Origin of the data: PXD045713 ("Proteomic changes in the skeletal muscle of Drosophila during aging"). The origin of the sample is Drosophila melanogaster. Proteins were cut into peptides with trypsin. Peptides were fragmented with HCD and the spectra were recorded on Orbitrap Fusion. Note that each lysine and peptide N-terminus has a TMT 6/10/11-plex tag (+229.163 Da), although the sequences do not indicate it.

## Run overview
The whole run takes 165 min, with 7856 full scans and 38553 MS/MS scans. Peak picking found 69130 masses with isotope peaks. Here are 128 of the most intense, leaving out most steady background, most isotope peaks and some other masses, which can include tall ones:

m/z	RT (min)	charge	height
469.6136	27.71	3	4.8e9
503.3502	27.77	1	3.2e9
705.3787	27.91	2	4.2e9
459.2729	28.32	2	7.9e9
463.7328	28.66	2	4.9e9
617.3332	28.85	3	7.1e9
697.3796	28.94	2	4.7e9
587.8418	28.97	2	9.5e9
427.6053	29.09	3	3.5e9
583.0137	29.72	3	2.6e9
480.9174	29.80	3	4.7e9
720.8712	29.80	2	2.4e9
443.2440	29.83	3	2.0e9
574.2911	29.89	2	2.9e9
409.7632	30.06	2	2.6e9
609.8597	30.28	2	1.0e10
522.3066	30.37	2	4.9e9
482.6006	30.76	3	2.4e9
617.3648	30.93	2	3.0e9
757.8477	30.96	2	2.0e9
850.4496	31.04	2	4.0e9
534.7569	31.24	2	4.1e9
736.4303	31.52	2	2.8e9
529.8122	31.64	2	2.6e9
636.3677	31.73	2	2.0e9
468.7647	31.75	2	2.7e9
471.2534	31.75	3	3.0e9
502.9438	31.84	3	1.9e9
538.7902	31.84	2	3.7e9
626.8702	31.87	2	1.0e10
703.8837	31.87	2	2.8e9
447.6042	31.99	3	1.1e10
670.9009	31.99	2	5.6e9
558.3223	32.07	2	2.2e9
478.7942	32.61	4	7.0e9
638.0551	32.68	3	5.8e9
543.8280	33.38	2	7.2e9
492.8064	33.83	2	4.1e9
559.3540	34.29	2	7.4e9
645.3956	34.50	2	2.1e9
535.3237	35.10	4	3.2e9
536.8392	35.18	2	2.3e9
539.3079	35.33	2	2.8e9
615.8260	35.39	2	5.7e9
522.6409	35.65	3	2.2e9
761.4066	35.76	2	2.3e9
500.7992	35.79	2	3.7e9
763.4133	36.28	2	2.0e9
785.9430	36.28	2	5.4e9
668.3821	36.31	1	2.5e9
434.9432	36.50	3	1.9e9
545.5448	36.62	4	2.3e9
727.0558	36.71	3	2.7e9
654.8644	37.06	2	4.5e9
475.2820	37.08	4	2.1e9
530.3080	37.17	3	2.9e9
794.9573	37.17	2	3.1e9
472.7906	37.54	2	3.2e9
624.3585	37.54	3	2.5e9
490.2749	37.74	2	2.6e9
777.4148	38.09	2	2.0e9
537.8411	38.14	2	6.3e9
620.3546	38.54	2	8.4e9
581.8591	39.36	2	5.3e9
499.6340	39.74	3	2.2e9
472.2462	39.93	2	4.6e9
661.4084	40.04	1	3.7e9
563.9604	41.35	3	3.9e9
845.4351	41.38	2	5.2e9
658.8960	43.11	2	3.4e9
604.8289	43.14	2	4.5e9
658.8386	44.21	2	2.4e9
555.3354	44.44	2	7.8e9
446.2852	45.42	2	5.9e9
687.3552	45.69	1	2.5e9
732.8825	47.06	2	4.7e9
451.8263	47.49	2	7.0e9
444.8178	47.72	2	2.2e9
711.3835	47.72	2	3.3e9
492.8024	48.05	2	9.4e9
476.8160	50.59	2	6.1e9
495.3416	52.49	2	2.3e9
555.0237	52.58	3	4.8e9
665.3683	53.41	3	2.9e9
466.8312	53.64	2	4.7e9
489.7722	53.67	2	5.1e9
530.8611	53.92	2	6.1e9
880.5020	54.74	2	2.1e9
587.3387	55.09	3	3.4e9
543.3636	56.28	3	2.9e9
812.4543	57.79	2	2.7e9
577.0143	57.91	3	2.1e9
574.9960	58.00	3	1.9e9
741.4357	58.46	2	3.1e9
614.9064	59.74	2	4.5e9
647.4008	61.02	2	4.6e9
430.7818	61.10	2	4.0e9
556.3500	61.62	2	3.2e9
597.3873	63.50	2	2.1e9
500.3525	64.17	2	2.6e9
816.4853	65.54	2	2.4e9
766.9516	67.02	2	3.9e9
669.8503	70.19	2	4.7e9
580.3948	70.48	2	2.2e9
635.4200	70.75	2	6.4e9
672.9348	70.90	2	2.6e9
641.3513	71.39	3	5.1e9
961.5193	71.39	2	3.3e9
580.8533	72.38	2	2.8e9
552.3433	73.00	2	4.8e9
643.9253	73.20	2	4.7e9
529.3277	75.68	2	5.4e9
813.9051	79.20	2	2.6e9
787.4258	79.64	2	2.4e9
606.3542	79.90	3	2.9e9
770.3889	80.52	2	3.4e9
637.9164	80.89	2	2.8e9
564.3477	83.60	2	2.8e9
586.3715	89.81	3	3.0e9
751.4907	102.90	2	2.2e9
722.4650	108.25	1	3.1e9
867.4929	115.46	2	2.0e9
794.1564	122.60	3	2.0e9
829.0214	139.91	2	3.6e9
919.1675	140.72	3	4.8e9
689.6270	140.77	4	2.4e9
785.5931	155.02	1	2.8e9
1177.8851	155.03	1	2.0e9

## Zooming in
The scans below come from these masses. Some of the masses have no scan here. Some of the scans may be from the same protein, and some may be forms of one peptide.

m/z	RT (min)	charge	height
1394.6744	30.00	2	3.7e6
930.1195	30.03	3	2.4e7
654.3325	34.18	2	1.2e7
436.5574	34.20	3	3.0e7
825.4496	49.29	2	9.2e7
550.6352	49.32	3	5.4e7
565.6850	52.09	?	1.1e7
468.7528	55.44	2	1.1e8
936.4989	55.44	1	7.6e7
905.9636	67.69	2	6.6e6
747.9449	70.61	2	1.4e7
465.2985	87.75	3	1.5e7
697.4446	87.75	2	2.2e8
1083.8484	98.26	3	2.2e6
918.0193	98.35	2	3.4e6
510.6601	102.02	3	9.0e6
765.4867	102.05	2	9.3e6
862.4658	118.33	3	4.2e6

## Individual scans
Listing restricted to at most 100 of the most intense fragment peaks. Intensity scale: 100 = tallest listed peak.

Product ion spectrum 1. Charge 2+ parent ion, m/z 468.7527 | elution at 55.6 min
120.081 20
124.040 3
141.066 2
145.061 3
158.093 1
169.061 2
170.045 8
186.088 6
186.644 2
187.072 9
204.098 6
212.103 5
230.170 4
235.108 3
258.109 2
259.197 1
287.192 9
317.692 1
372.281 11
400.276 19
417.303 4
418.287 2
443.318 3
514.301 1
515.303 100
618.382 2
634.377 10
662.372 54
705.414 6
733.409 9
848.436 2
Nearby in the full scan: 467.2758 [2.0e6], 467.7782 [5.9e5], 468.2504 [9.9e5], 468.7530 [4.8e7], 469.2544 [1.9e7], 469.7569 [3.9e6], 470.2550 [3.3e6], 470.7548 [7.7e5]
Identified fragments: 204.098 -> y2, 287.192 -> b1, 400.276 -> b2, 515.303 -> b3, 662.372 -> b4, 733.409 -> b5, 186.088 -> y2-H2O, 187.072 -> y2-NH3, 258.109 -> y3-NH3, 259.197 -> a1, 372.281 -> a2, 634.377 -> a4, 705.414 -> a5, 120.081 -> F immonium, 230.170 -> tag ion
Potential peptides:
1. GIDFANA | 0.98
From: Malate dehydrogenase, mitochondrial (Mdh2, Q9VEB1)

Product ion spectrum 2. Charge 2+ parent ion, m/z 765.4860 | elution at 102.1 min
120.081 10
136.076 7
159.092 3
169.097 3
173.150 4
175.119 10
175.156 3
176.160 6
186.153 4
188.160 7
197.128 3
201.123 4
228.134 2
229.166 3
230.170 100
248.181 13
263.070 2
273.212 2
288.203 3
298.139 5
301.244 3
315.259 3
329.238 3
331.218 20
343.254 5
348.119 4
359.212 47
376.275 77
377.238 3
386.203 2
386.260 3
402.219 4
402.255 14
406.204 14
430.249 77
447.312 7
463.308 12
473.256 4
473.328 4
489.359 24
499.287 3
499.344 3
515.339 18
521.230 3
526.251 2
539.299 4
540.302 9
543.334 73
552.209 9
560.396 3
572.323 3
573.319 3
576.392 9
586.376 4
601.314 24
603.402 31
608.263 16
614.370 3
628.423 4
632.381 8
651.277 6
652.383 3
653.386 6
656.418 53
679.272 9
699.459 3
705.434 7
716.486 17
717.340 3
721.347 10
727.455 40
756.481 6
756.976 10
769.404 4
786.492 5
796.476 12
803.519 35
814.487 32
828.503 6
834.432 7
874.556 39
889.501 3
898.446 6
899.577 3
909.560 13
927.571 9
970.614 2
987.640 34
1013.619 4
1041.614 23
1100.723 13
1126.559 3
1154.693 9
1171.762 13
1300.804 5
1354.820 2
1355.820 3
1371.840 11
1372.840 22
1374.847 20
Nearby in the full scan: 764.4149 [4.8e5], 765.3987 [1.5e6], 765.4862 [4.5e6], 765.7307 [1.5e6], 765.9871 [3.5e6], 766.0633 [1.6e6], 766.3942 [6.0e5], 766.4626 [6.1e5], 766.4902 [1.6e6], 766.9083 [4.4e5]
Identified fragments: 376.275 -> y1, 489.359 -> y2, 603.402 -> y3, 716.486 -> y4, 803.519 -> y5, 874.556 -> y6, 987.640 -> y7, 1100.723 -> y8, 1171.762 -> y9, 359.212 -> b1, 430.249 -> b2, 543.334 -> b3, 656.418 -> b4, 727.455 -> b5, 814.487 -> b6, 927.571 -> b7, 1041.614 -> b8, 1154.693 -> b9, 699.459 -> y4-NH3, 786.492 -> y5-NH3, 970.614 -> y7-NH3, 796.476 -> b6-H2O, 909.560 -> b7-H2O, 331.218 -> a1, 402.255 -> a2, 515.339 -> a3, 628.423 -> a4, 899.577 -> a7, 1013.619 -> a8, 756.481 -> precursor-H2O(2+), 756.976 -> precursor-NH3(2+), 201.123 -> int(SL), 228.134 -> int(LN), 386.203 -> int(ASLN), 230.170 -> tag ion
Potential peptides:
1. EAILASLNIK | 0.99
From: Calcium-activated potassium channel slowpoke (slo, Q03720)

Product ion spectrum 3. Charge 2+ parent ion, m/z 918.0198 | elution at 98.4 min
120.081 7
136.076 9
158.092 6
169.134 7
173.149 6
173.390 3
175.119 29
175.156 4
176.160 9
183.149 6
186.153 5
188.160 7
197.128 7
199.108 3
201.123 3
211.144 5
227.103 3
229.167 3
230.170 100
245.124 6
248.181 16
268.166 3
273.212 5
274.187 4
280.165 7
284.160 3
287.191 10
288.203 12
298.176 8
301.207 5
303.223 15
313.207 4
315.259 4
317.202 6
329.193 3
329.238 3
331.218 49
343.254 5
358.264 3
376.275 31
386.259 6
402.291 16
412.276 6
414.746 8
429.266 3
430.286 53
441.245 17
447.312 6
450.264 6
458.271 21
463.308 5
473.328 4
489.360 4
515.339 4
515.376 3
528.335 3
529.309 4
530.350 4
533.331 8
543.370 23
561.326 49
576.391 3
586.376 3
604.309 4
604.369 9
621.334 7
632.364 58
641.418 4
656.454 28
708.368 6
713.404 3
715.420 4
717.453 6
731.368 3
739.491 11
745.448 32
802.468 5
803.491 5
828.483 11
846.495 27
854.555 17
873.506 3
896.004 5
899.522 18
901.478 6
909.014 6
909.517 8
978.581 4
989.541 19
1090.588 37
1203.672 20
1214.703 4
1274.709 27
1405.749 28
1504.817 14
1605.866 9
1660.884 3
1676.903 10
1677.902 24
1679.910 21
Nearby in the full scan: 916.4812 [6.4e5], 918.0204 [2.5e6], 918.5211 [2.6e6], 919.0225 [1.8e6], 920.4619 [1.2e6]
Identified fragments: 175.119 -> y1, 458.271 -> y4, 621.334 -> y5, 708.368 -> y6, 989.541 -> y9, 1090.588 -> y10, 1203.672 -> y11, 1274.709 -> y12, 1405.749 -> y13, 1504.817 -> y14, 331.218 -> b1, 430.286 -> b2, 561.326 -> b3, 632.364 -> b4, 745.448 -> b5, 846.495 -> b6, 1214.703 -> b10, 158.092 -> y1-NH3, 245.124 -> y2-NH3, 441.245 -> y4-NH3, 604.309 -> y5-NH3, 901.478 -> y8-NH3, 412.276 -> b2-H2O, 828.483 -> b6-H2O, 899.522 -> b7-H2O, 303.223 -> a1, 402.291 -> a2, 533.331 -> a3, 604.369 -> a4, 717.453 -> a5, 909.014 -> precursor-H2O(2+), 169.134 -> int(PV-CO), 183.149 -> int(PL-CO), 197.128 -> int(PV), 201.123 -> int(LS), 211.144 -> int(PL), 280.165 -> int(PLS-H2O), 284.160 -> int(PVS), 298.176 -> int(PLS), 136.076 -> Y immonium, 230.170 -> tag ion, 909.517 -> precursor-H2O(2+) M+1
Potential peptides:
1. TVMAITAPLSYPVSR | 0.99
From: Unextended protein (uex, A0A0B7P9G0)

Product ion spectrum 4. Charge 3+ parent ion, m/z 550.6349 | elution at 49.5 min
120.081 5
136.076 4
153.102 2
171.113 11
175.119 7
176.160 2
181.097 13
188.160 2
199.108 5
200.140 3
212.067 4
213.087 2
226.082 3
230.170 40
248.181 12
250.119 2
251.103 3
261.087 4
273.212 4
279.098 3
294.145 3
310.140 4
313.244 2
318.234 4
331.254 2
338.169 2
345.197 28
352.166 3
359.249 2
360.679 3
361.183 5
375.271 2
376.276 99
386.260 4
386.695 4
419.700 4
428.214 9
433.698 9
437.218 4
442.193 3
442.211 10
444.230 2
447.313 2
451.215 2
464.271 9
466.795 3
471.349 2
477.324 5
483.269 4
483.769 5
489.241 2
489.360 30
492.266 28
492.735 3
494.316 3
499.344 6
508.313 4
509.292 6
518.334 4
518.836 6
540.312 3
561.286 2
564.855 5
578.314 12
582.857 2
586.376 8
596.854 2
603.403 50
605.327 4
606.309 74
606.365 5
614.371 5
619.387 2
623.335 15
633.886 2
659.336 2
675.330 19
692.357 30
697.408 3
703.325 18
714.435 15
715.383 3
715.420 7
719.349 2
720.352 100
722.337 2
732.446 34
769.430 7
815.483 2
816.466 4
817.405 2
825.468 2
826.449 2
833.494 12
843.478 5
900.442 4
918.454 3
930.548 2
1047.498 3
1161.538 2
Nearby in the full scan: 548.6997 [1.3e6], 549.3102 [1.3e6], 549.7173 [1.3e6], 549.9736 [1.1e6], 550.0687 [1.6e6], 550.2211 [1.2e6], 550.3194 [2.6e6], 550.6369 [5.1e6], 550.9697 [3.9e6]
Identified fragments: 376.276 -> y1, 489.360 -> y2, 603.403 -> y3, 732.446 -> y4, 833.494 -> y5, 930.548 -> y6, 345.197 -> b1, 492.266 -> b2, 606.309 -> b3, 720.352 -> b4, 817.405 -> b5, 918.454 -> b6, 1047.498 -> b7, 1161.538 -> b8, 359.249 -> y1-NH3, 471.349 -> y2-H2O, 586.376 -> y3-NH3, 714.435 -> y4-H2O, 715.420 -> y4-NH3, 815.483 -> y5-H2O, 816.466 -> y5-NH3, 703.325 -> b4-NH3, 900.442 -> b6-H2O, 464.271 -> a2, 578.314 -> a3, 692.357 -> a4, 171.113 -> int(PT-CO), 181.097 -> int(PT-H2O), 199.108 -> int(PT), 442.193 -> int(NPTE), 120.081 -> F immonium, 230.170 -> tag ion
Potential peptides:
1. DFNNPTENIK | 0.99
From: General odorant-binding protein 56a (Obp56a, Q9V8Y2)

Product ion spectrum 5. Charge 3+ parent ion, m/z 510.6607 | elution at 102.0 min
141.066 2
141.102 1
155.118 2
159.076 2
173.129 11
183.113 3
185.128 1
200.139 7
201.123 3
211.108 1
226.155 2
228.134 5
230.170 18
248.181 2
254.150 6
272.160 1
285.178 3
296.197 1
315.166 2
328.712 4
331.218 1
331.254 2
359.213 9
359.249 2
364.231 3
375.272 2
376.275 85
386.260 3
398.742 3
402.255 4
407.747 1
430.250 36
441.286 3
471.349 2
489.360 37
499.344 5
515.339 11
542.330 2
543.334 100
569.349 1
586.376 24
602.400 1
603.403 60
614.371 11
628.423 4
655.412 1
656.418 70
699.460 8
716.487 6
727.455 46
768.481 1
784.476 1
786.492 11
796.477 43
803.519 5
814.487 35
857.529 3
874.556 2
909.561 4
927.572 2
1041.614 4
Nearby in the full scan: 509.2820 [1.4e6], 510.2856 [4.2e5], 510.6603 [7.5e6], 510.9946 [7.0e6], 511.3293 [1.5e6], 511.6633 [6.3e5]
The same neutral mass as scan 2, at another charge and at about the same time. Shared peaks include that scan's b7, b8, y1, y2, y3, y4, y5 and y6.
Identified fragments: 376.275 -> y1, 489.360 -> y2, 603.403 -> y3, 716.487 -> y4, 803.519 -> y5, 874.556 -> y6, 359.213 -> b1, 430.250 -> b2, 543.334 -> b3, 656.418 -> b4, 727.455 -> b5, 814.487 -> b6, 927.572 -> b7, 1041.614 -> b8, 359.249 -> y1-NH3, 471.349 -> y2-H2O, 699.460 -> y4-NH3, 786.492 -> y5-NH3, 857.529 -> y6-NH3, 796.477 -> b6-H2O, 909.561 -> b7-H2O, 331.218 -> a1, 402.255 -> a2, 515.339 -> a3, 628.423 -> a4, 141.066 -> int(AS-H2O), 159.076 -> int(AS), 173.129 -> int(SL-CO), 183.113 -> int(SL-H2O), 185.128 -> int(AI), 200.139 -> int(LN-CO), 201.123 -> int(SL), 228.134 -> int(LN), 254.150 -> int(LAS-H2O), 272.160 -> int(LAS), 315.166 -> int(SLN), 230.170 -> tag ion
Potential peptides:
1. EAILASLNIK | 0.99
From: Calcium-activated potassium channel slowpoke (slo, Q03720)

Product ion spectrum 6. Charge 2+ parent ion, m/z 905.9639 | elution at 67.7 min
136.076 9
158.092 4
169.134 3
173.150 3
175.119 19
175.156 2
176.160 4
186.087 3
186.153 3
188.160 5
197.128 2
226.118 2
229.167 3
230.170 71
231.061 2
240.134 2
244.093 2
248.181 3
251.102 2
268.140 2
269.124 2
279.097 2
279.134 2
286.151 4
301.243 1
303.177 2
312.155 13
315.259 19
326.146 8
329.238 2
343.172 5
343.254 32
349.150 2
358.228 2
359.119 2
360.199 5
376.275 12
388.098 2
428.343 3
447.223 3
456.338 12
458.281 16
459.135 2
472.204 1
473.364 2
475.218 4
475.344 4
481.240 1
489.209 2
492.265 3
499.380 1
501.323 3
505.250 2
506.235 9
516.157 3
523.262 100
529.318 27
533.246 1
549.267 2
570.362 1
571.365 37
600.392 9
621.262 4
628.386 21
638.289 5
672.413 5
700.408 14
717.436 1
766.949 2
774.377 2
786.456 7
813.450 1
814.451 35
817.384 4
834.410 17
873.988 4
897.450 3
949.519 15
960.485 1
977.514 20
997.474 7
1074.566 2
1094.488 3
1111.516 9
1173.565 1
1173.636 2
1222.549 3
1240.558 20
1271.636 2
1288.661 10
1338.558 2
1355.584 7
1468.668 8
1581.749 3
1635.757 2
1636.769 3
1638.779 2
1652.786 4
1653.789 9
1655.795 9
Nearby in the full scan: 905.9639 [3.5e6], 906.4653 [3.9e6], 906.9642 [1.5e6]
Identified fragments: 175.119 -> y1, 303.177 -> y2, 360.199 -> y3, 523.262 -> y4, 638.289 -> y5, 834.410 -> y7, 997.474 -> y8, 1111.516 -> y9, 1240.558 -> y10, 1355.584 -> y11, 1468.668 -> y12, 343.254 -> b1, 456.338 -> b2, 571.365 -> b3, 700.408 -> b4, 814.451 -> b5, 977.514 -> b6, 1074.566 -> b7, 1173.636 -> b8, 1288.661 -> b9, 158.092 -> y1-NH3, 286.151 -> y2-NH3, 343.172 -> y3-NH3, 505.250 -> y4-H2O, 506.235 -> y4-NH3, 621.262 -> y5-NH3, 817.384 -> y7-NH3, 1094.488 -> y9-NH3, 1222.549 -> y10-H2O, 1338.558 -> y11-NH3, 960.485 -> b6-NH3, 1271.636 -> b9-NH3, 315.259 -> a1, 428.343 -> a2, 672.413 -> a4, 786.456 -> a5, 949.519 -> a6, 897.450 -> precursor-NH3(2+), 169.134 -> int(PV-CO), 186.087 -> int(GQ), 197.128 -> int(PV), 244.093 -> int(EN), 251.102 -> int(DY-CO), 279.097 -> int(DY), 312.155 -> int(PVD), 349.150 -> int(YGQ), 359.119 -> int(DEN), 472.204 -> int(LDEN), 475.218 -> int(YPVD), 136.076 -> Y immonium, 230.170 -> tag ion
Potential peptides:
1. LLDENYPVDYGQR | 0.99
From: dual-specificity kinase (Doa, Q86B72)

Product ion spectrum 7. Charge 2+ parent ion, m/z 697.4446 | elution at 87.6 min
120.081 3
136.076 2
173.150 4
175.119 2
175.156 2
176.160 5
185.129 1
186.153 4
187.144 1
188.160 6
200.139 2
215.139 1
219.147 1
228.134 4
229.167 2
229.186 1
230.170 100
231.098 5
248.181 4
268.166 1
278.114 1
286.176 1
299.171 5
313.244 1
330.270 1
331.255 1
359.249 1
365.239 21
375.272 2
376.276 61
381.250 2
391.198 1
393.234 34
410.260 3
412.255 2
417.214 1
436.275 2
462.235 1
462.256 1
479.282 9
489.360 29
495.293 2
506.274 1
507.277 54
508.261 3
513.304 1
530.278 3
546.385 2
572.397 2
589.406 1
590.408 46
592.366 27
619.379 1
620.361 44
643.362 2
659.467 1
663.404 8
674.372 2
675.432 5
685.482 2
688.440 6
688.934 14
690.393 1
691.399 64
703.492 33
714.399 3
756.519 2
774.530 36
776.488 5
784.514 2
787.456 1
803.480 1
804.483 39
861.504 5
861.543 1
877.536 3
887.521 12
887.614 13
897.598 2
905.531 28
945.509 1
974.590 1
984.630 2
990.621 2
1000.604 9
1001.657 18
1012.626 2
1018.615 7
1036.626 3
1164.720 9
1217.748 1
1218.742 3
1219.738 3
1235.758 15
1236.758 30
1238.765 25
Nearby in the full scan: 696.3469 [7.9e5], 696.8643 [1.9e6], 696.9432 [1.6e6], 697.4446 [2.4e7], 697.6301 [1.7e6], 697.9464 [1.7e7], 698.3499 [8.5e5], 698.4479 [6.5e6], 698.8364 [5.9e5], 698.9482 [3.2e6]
Identified fragments: 376.276 -> y1, 489.360 -> y2, 590.408 -> y3, 703.492 -> y4, 774.530 -> y5, 887.614 -> y6, 1001.657 -> y7, 393.234 -> b1, 507.277 -> b2, 620.361 -> b3, 691.399 -> b4, 804.483 -> b5, 905.531 -> b6, 1018.615 -> b7, 359.249 -> y1-NH3, 572.397 -> y3-H2O, 685.482 -> y4-H2O, 756.519 -> y5-H2O, 984.630 -> y7-NH3, 674.372 -> b4-NH3, 787.456 -> b5-NH3, 887.521 -> b6-H2O, 1000.604 -> b7-H2O, 365.239 -> a1, 479.282 -> a2, 592.366 -> a3, 663.404 -> a4, 776.488 -> a5, 877.536 -> a6, 990.621 -> a7, 688.440 -> precursor-H2O(2+), 688.934 -> precursor-NH3(2+), 185.129 -> int(LA), 187.144 -> int(LT-CO), 200.139 -> int(NL-CO), 215.139 -> int(LT), 228.134 -> int(NL), 268.166 -> int(ALT-H2O), 286.176 -> int(ALT), 299.171 -> int(NLA), 412.255 -> int(NLAL), 136.076 -> Y immonium, 230.170 -> tag ion
Potential peptides:
1. YNLALTIK | 0.99
From: Probable galactose-1-phosphate uridylyltransferase (Galt, Q9VMA2)

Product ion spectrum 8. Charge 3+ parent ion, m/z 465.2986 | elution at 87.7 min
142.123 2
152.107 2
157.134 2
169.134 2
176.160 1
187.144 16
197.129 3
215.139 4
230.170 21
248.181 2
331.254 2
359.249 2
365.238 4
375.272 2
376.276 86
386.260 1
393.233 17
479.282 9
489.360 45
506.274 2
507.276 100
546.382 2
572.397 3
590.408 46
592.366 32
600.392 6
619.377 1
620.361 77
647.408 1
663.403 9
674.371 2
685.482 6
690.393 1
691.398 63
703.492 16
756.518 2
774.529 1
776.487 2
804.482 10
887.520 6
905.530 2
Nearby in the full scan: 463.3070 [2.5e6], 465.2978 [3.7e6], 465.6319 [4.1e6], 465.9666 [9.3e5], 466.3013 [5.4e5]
Same neutral mass as scan 7, in a different charge state and at about the same time. Shared peaks include scan 7's b4, b5, b6, y1, y2, y3, y4 and y5.
Identified fragments: 376.276 -> y1, 489.360 -> y2, 590.408 -> y3, 703.492 -> y4, 774.529 -> y5, 393.233 -> b1, 507.276 -> b2, 620.361 -> b3, 691.398 -> b4, 804.482 -> b5, 905.530 -> b6, 359.249 -> y1-NH3, 572.397 -> y3-H2O, 685.482 -> y4-H2O, 756.518 -> y5-H2O, 674.371 -> b4-NH3, 887.520 -> b6-H2O, 365.238 -> a1, 479.282 -> a2, 592.366 -> a3, 663.403 -> a4, 776.487 -> a5, 187.144 -> int(LT-CO), 197.129 -> int(LT-H2O), 215.139 -> int(LT), 230.170 -> tag ion
Potential peptides:
1. YNLALTIK | 0.99
From: Probable galactose-1-phosphate uridylyltransferase (Galt, Q9VMA2)

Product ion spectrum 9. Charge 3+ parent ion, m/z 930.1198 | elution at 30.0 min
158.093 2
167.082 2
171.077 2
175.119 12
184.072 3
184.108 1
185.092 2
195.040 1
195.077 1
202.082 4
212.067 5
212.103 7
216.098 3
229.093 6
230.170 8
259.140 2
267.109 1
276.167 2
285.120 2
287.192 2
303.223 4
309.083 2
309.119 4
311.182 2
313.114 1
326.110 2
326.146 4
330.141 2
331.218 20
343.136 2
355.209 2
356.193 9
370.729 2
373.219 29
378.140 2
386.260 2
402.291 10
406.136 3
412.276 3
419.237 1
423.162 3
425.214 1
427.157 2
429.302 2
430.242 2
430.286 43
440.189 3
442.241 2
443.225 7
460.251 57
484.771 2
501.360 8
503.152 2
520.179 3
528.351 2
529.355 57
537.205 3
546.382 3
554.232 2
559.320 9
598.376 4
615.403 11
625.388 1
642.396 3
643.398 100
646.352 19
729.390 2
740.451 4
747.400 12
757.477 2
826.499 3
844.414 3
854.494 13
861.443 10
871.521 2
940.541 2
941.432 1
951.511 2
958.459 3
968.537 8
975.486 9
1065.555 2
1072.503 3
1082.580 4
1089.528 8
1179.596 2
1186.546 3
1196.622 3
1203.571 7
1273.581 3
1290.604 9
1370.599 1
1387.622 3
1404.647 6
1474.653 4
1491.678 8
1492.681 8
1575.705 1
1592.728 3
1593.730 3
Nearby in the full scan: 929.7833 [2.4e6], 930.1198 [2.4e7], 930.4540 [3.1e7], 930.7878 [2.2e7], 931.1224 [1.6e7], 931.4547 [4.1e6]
Identified fragments: 175.119 -> y1, 276.167 -> y2, 373.219 -> y3, 460.251 -> y4, 559.320 -> y5, 646.352 -> y6, 747.400 -> y7, 861.443 -> y8, 975.486 -> y9, 1089.528 -> y10, 1203.571 -> y11, 1290.604 -> y12, 1404.647 -> y13, 1491.678 -> y14, 1592.728 -> y15, 331.218 -> b1, 430.286 -> b2, 529.355 -> b3, 643.398 -> b4, 740.451 -> b5, 854.494 -> b6, 968.537 -> b7, 1082.580 -> b8, 1196.622 -> b9, 158.093 -> y1-NH3, 259.140 -> y2-NH3, 355.209 -> y3-H2O, 356.193 -> y3-NH3, 442.241 -> y4-H2O, 443.225 -> y4-NH3, 729.390 -> y7-H2O, 844.414 -> y8-NH3, 958.459 -> y9-NH3, 1072.503 -> y10-NH3, 1186.546 -> y11-NH3, 1273.581 -> y12-NH3, 1387.622 -> y13-NH3, 1474.653 -> y14-NH3, 1575.705 -> y15-NH3, 412.276 -> b2-H2O, 625.388 -> b4-H2O, 951.511 -> b7-NH3, 1065.555 -> b8-NH3, 1179.596 -> b9-NH3, 303.223 -> a1, 402.291 -> a2, 501.360 -> a3, 615.403 -> a4, 826.499 -> a6, 940.541 -> a7, 167.082 -> int(SP-H2O), 184.072 -> int(SN-H2O), 184.108 -> int(NP-CO), 185.092 -> int(SP), 202.082 -> int(SN), 212.103 -> int(NP), 216.098 -> int(NT), 229.093 -> int(NN), 326.146 -> int(NPN), 330.141 -> int(NNT), 343.136 -> int(NNN), 425.214 -> int(VNPN), 440.189 -> int(NPNN), 554.232 -> int(PNNNN), 230.170 -> tag ion, 1492.681 -> y14 M+1, 1593.730 -> y15 M+1
Potential peptides:
1. TVVNPNNNNTSNSNNNNTSVSPTR | 0.99
From: SD06626p (Chro, Q8T9D1)

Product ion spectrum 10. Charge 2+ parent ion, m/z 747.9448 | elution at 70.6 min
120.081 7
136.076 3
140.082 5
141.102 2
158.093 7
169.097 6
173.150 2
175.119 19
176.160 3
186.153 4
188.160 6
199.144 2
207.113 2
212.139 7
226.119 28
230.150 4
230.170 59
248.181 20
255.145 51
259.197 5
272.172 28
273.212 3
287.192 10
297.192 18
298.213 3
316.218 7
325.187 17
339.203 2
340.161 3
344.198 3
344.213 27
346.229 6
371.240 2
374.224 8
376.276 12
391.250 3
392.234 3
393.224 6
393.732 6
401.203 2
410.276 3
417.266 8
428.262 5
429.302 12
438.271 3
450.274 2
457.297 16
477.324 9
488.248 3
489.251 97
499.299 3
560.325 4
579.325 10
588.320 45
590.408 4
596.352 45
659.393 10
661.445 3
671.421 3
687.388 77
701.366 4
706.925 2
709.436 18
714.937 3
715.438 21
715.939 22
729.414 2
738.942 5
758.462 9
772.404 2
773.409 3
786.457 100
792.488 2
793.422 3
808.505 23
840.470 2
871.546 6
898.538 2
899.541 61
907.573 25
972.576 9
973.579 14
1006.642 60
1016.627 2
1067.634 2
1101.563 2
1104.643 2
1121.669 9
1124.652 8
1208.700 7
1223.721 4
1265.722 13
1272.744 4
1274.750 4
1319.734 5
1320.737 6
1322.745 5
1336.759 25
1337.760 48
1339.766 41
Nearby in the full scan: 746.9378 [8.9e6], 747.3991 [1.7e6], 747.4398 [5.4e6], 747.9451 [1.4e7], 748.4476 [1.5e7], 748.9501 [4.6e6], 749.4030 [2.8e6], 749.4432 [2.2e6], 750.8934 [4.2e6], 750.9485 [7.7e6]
Identified fragments: 175.119 -> y1, 272.172 -> y2, 371.240 -> y3, 428.262 -> y4, 499.299 -> y5, 596.352 -> y6, 709.436 -> y7, 808.505 -> y8, 907.573 -> y9, 1006.642 -> y10, 1121.669 -> y11, 1208.700 -> y12, 287.192 -> b1, 374.224 -> b2, 489.251 -> b3, 588.320 -> b4, 687.388 -> b5, 786.457 -> b6, 899.541 -> b7, 1067.634 -> b9, 1124.652 -> b10, 1223.721 -> b11, 158.093 -> y1-NH3, 255.145 -> y2-NH3, 579.325 -> y6-NH3, 1104.643 -> y11-NH3, 259.197 -> a1, 346.229 -> a2, 560.325 -> a4, 659.393 -> a5, 758.462 -> a6, 871.546 -> a7, 738.942 -> precursor-H2O(2+), 141.102 -> int(PA-CO), 169.097 -> int(PA), 199.144 -> int(VV), 226.119 -> int(PAG), 298.213 -> int(VVV), 325.187 -> int(PAGV), 339.203 -> int(IPAG), 401.203 -> int(SDVV), 230.170 -> tag ion
Potential peptides:
1. GSDVVVIPAGVPR | 0.99
From: Malate dehydrogenase, mitochondrial (Mdh2, Q9VEB1)

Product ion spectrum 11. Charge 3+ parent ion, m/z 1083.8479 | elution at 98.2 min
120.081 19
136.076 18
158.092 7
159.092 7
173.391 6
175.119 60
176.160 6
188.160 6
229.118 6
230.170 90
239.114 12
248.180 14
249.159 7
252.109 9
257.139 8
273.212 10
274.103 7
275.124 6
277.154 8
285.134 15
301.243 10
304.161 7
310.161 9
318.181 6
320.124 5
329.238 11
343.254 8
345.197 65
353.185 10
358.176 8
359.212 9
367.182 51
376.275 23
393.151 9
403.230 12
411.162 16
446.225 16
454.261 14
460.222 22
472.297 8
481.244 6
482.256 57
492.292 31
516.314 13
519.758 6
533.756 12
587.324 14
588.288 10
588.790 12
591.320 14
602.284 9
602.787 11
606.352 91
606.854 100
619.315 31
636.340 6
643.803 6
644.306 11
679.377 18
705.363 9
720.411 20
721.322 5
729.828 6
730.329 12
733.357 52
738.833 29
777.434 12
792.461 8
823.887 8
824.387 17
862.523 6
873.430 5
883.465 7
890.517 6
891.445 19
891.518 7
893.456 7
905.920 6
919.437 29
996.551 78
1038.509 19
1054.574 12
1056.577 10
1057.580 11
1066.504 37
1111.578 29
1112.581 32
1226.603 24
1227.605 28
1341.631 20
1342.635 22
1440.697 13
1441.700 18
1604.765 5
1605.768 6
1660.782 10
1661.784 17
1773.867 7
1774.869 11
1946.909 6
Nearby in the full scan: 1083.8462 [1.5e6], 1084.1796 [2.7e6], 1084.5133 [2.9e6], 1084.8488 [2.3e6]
Identified fragments: 175.119 -> y1, 304.161 -> y2, 403.230 -> y3, 516.314 -> y4, 679.377 -> y5, 792.461 -> y6, 996.551 -> y8, 1111.578 -> y9, 1226.603 -> y10, 1341.631 -> y11, 1440.697 -> y12, 1660.782 -> y14, 1773.867 -> y15, 345.197 -> b1, 482.256 -> b2, 619.315 -> b3, 310.161 -> b3(2+), 733.357 -> b4, 367.182 -> b4(2+), 919.437 -> b5, 460.222 -> b5(2+), 1066.504 -> b6, 533.756 -> b6(2+), 602.284 -> b7(2+), 738.833 -> b10(2+), 823.887 -> b12(2+), 158.092 -> y1-NH3, 358.176 -> b4-H2O(2+), 643.803 -> b8-H2O(2+), 729.828 -> b10-H2O(2+), 454.261 -> a2, 591.320 -> a3, 705.363 -> a4, 891.445 -> a5, 1038.509 -> a6, 229.118 -> int(DL), 239.114 -> int(HT), 249.159 -> int(IY-CO), 252.109 -> int(HN), 257.139 -> int(FH-CO), 274.103 -> int(TGD), 275.124 -> int(HH), 277.154 -> int(IY), 285.134 -> int(FH), 318.181 -> int(GFI), 320.124 -> int(DGF), 411.162 -> int(HTGD), 481.244 -> int(GFIY), 120.081 -> F immonium, 136.076 -> Y immonium, 159.092 -> W immonium, 230.170 -> tag ion, 602.787 -> b7(2+) M+1, 1112.581 -> y9 M+1, 1227.605 -> y10 M+1, 1342.635 -> y11 M+1, 1441.700 -> y12 M+1, 1661.784 -> y14 M+1, 1774.869 -> y15 M+1
Potential peptides:
1. DHHNWFHTGDLGYVDDDGFIYIVER | 0.99
From: Acyl-CoA synthetase X3 (Acsx3, Q9VDU1)

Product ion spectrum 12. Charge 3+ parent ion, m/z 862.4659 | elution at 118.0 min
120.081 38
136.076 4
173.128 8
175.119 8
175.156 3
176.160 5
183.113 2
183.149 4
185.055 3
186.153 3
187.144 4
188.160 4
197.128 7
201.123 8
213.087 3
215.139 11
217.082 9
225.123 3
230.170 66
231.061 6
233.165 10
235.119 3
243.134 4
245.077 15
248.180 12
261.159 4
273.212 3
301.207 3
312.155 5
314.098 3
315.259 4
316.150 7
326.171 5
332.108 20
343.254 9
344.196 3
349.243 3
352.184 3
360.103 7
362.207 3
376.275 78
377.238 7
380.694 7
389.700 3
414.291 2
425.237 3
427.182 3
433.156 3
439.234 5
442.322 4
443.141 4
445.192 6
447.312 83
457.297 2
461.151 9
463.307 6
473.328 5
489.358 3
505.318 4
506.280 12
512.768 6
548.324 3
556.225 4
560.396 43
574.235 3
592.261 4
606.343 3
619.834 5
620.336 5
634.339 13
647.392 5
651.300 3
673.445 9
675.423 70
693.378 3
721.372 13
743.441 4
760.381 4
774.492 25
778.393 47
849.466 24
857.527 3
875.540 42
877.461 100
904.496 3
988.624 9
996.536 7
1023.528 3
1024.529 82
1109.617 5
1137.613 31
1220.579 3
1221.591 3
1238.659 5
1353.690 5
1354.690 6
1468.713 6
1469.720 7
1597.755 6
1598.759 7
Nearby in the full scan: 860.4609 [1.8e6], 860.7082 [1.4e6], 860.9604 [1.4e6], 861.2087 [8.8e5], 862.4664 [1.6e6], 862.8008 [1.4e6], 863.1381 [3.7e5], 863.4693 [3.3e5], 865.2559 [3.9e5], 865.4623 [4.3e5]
Identified fragments: 376.275 -> y1, 447.312 -> y2, 560.396 -> y3, 675.423 -> y4, 774.492 -> y5, 875.540 -> y6, 988.624 -> y7, 904.496 -> y14(2+), 377.238 -> b1, 506.280 -> b2, 634.339 -> b3, 721.372 -> b4, 778.393 -> b5, 877.461 -> b6, 1024.529 -> b7, 1137.613 -> b8, 1238.659 -> b9, 1353.690 -> b10, 1468.713 -> b11, 1597.755 -> b12, 857.527 -> y6-H2O, 760.381 -> b5-H2O, 349.243 -> a1, 606.343 -> a3, 693.378 -> a4, 849.466 -> a6, 996.536 -> a7, 1109.617 -> a8, 173.128 -> int(TV-CO), 183.113 -> int(TV-H2O), 187.144 -> int(IT-CO), 197.128 -> int(IT-H2O), 201.123 -> int(TV), 215.139 -> int(IT), 217.082 -> int(TD), 225.123 -> int(EI-H2O), 231.061 -> int(DD), 233.165 -> int(FI-CO), 243.134 -> int(EI), 245.077 -> int(DE), 261.159 -> int(FI), 314.098 -> int(TDD-H2O), 316.150 -> int(TVD), 332.108 -> int(TDD), 344.196 -> int(FIT-H2O), 360.103 -> int(DDE), 362.207 -> int(FIT), 445.192 -> int(ITDD), 461.151 -> int(TDDE), 120.081 -> F immonium, 230.170 -> tag ion, 1354.690 -> b10 M+1, 1469.720 -> b11 M+1, 1598.759 -> b12 M+1
Potential peptides:
1. FEQSGVFITDDEITVDIAK | 0.99
From: GAS2-like protein pickled eggs (pigs, Q9W3Y4)

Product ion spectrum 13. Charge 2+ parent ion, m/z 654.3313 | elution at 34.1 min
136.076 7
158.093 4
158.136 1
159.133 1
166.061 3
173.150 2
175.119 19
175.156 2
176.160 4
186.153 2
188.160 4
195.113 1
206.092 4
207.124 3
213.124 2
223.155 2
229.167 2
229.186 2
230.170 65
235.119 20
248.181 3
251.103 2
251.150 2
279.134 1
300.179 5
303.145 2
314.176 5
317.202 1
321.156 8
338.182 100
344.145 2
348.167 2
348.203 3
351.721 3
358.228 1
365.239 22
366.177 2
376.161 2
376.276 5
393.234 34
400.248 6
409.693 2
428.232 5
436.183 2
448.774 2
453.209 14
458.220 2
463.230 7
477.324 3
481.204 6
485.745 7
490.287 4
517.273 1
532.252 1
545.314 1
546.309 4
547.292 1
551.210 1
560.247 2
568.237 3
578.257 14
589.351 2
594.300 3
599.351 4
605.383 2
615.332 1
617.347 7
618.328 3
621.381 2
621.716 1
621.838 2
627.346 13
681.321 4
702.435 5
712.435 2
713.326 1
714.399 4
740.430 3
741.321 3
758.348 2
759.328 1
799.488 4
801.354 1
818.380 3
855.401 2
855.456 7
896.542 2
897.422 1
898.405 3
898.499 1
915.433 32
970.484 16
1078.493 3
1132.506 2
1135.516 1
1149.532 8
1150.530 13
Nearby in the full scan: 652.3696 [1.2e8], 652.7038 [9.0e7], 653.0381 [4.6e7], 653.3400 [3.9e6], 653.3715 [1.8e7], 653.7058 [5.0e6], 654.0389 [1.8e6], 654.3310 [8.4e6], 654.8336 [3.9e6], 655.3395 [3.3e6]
Identified fragments: 175.119 -> y1, 338.182 -> y2, 453.209 -> y3, 568.237 -> y4, 681.321 -> y5, 818.380 -> y6, 409.693 -> y6(2+), 915.433 -> y7, 458.220 -> y7(2+), 393.234 -> b1, 490.287 -> b2, 627.346 -> b3, 740.430 -> b4, 855.456 -> b5, 428.232 -> b5(2+), 970.484 -> b6, 485.745 -> b6(2+), 158.093 -> y1-NH3, 321.156 -> y2-NH3, 436.183 -> y3-NH3, 551.210 -> y4-NH3, 801.354 -> y6-NH3, 897.422 -> y7-H2O, 898.405 -> y7-NH3, 365.239 -> a1, 599.351 -> a3, 712.435 -> a4, 207.124 -> int(PH-CO), 223.155 -> int(HI-CO), 235.119 -> int(PH), 251.150 -> int(HI), 344.145 -> int(IDD), 348.203 -> int(PHI), 366.177 -> int(HID), 463.230 -> int(PHID), 481.204 -> int(HIDD), 578.257 -> int(PHIDD), 741.321 -> int(PHIDDY), 136.076 -> Y immonium, 230.170 -> tag ion
Potential peptides:
1. YPHIDDYR | 0.99
From: LD45860p (REG, Q9V3P3)

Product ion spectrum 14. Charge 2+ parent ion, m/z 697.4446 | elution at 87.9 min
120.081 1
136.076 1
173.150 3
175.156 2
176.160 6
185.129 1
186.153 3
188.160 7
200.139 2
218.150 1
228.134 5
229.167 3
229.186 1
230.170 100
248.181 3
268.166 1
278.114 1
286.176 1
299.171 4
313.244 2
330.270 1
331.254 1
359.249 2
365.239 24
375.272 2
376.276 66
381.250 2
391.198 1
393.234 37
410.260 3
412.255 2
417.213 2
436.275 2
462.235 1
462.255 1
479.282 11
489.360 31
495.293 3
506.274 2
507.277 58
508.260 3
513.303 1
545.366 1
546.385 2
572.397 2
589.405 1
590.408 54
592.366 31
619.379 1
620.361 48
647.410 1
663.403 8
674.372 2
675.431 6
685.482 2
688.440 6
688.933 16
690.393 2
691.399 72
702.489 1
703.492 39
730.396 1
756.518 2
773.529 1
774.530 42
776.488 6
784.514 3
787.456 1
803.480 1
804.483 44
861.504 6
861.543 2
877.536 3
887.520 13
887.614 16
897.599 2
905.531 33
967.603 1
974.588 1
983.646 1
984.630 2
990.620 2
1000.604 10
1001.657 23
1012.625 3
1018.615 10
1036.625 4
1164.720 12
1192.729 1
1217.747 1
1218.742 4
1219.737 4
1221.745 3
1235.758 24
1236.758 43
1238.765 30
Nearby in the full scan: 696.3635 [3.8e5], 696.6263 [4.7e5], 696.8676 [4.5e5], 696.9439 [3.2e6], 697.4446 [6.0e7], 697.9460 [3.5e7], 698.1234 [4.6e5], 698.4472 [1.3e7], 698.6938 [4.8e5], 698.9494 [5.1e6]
The same precursor as scan 7 and at about the same time. Recurring here: that scan's b7, y1, y2, y3, y4, y5, y6 and y7.
Identified fragments: 376.276 -> y1, 489.360 -> y2, 590.408 -> y3, 703.492 -> y4, 774.530 -> y5, 887.614 -> y6, 1001.657 -> y7, 393.234 -> b1, 507.277 -> b2, 620.361 -> b3, 691.399 -> b4, 804.483 -> b5, 905.531 -> b6, 1018.615 -> b7, 359.249 -> y1-NH3, 572.397 -> y3-H2O, 685.482 -> y4-H2O, 756.518 -> y5-H2O, 983.646 -> y7-H2O, 984.630 -> y7-NH3, 674.372 -> b4-NH3, 787.456 -> b5-NH3, 887.520 -> b6-H2O, 1000.604 -> b7-H2O, 365.239 -> a1, 479.282 -> a2, 592.366 -> a3, 663.403 -> a4, 776.488 -> a5, 877.536 -> a6, 990.620 -> a7, 688.440 -> precursor-H2O(2+), 688.933 -> precursor-NH3(2+), 185.129 -> int(LA), 200.139 -> int(NL-CO), 228.134 -> int(NL), 268.166 -> int(ALT-H2O), 286.176 -> int(ALT), 299.171 -> int(NLA), 412.255 -> int(NLAL), 136.076 -> Y immonium, 230.170 -> tag ion
Potential peptides:
1. YNLALTIK | 0.99
From: Probable galactose-1-phosphate uridylyltransferase (Galt, Q9VMA2)

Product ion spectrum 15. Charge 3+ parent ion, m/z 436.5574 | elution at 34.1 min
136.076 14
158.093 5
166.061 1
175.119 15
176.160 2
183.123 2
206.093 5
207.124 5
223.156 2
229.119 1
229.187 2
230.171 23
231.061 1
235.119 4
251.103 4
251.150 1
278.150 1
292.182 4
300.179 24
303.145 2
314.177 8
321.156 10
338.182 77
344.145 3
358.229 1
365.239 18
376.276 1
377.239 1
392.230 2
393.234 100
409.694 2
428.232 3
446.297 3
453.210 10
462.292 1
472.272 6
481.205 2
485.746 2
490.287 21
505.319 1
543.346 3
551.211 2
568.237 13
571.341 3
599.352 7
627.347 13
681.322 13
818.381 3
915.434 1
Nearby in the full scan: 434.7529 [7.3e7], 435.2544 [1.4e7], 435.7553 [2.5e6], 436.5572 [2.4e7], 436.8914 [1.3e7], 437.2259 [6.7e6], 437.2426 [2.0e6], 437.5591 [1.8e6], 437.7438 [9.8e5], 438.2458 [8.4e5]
The same neutral mass as scan 13, in a different charge state and at about the same time. Recurring here: scan 13's y1, y2, y3, y4, y5, y6, y6(2+) and y7.
Identified fragments: 175.119 -> y1, 338.182 -> y2, 453.210 -> y3, 568.237 -> y4, 681.322 -> y5, 818.381 -> y6, 409.694 -> y6(2+), 915.434 -> y7, 393.234 -> b1, 490.287 -> b2, 627.347 -> b3, 314.177 -> b3(2+), 428.232 -> b5(2+), 485.746 -> b6(2+), 158.093 -> y1-NH3, 321.156 -> y2-NH3, 551.211 -> y4-NH3, 472.272 -> b2-H2O, 365.239 -> a1, 462.292 -> a2, 599.352 -> a3, 207.124 -> int(PH-CO), 223.156 -> int(HI-CO), 229.119 -> int(ID), 231.061 -> int(DD), 235.119 -> int(PH), 251.150 -> int(HI), 344.145 -> int(IDD), 481.205 -> int(HIDD), 136.076 -> Y immonium, 230.171 -> tag ion
Potential peptides:
1. YPHIDDYR | 0.99
From: LD45860p (REG, Q9V3P3)

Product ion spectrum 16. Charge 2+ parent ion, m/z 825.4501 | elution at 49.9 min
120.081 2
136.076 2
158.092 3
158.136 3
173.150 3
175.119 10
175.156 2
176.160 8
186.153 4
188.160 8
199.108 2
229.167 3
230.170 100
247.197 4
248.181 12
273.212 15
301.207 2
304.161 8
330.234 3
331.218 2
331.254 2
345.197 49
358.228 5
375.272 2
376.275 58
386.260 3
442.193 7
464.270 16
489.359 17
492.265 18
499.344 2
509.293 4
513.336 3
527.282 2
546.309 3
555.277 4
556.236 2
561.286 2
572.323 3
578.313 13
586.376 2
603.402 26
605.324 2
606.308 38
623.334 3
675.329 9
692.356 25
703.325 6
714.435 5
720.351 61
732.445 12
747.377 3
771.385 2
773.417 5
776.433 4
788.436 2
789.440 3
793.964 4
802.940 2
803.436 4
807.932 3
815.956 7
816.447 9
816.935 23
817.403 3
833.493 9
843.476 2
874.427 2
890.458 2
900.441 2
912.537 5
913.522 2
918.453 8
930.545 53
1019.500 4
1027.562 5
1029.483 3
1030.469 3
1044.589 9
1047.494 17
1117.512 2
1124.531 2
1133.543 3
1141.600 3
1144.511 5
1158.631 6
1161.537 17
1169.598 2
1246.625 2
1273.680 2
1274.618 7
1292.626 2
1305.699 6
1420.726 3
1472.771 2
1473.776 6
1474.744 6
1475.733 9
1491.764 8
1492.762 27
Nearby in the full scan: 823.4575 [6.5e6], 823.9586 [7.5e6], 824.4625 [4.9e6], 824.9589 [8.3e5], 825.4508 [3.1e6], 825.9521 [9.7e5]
Same neutral mass as scan 4, in a different charge state and at about the same time. The peaks in common include that scan's b7, b8, y1, y2, y3, y4, y5 and y6.
Identified fragments: 376.275 -> y1, 489.359 -> y2, 603.402 -> y3, 732.445 -> y4, 833.493 -> y5, 930.545 -> y6, 1044.589 -> y7, 1158.631 -> y8, 1305.699 -> y9, 345.197 -> b1, 492.265 -> b2, 606.308 -> b3, 720.351 -> b4, 817.403 -> b5, 918.453 -> b6, 1047.494 -> b7, 1161.537 -> b8, 1274.618 -> b9, 586.376 -> y3-NH3, 714.435 -> y4-H2O, 912.537 -> y6-H2O, 913.522 -> y6-NH3, 1027.562 -> y7-NH3, 1141.600 -> y8-NH3, 703.325 -> b4-NH3, 900.441 -> b6-H2O, 1029.483 -> b7-H2O, 1030.469 -> b7-NH3, 1144.511 -> b8-NH3, 464.270 -> a2, 578.313 -> a3, 692.356 -> a4, 890.458 -> a6, 1019.500 -> a7, 1133.543 -> a8, 1246.625 -> a9, 816.447 -> precursor-H2O(2+), 816.935 -> precursor-NH3(2+), 199.108 -> int(PT), 442.193 -> int(NPTE), 555.277 -> int(PTENI), 120.081 -> F immonium, 230.170 -> tag ion
Potential peptides:
1. DFNNPTENIK | 0.99
From: General odorant-binding protein 56a (Obp56a, Q9V8Y2)

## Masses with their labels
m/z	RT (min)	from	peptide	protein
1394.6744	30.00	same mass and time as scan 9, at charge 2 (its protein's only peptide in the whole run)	TVVNPNNNNTSNSNNNNTSVSPTR	Chro (rests on one peptide)
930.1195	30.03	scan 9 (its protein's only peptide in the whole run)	TVVNPNNNNTSNSNNNNTSVSPTR	Chro (rests on one peptide)
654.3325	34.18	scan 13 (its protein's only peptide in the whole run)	YPHIDDYR	REG (rests on one peptide)
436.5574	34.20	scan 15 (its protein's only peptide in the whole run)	YPHIDDYR	REG (rests on one peptide)
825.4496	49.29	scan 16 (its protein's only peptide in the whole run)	DFNNPTENIK	Obp56a (rests on one peptide)
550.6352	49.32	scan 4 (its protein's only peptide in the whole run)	DFNNPTENIK	Obp56a (rests on one peptide)
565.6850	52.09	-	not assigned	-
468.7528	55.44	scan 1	GIDFANA	Mdh2
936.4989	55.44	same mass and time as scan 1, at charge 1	GIDFANA	Mdh2
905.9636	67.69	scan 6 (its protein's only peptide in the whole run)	LLDENYPVDYGQR	Doa (rests on one peptide)
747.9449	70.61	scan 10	GSDVVVIPAGVPR	Mdh2
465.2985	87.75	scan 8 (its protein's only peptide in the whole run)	YNLALTIK	Galt (rests on one peptide)
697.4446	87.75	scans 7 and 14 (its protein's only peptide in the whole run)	YNLALTIK	Galt (rests on one peptide)
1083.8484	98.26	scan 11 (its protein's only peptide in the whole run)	DHHNWFHTGDLGYVDDDGFIYIVER	Acsx3 (rests on one peptide)
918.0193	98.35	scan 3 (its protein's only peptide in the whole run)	TVMAITAPLSYPVSR	uex (rests on one peptide)
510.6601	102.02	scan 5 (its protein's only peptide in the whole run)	EAILASLNIK	slo (rests on one peptide)
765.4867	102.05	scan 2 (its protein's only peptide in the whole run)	EAILASLNIK	slo (rests on one peptide)
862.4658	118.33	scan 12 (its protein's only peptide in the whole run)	FEQSGVFITDDEITVDIAK	pigs (rests on one peptide)

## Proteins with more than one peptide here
- Scans 1 and 10: 2 peptides of Malate dehydrogenase, mitochondrial (Mdh2, Q9VEB1). These scans cover residues 92-104 and 330-336 of its 336 residues.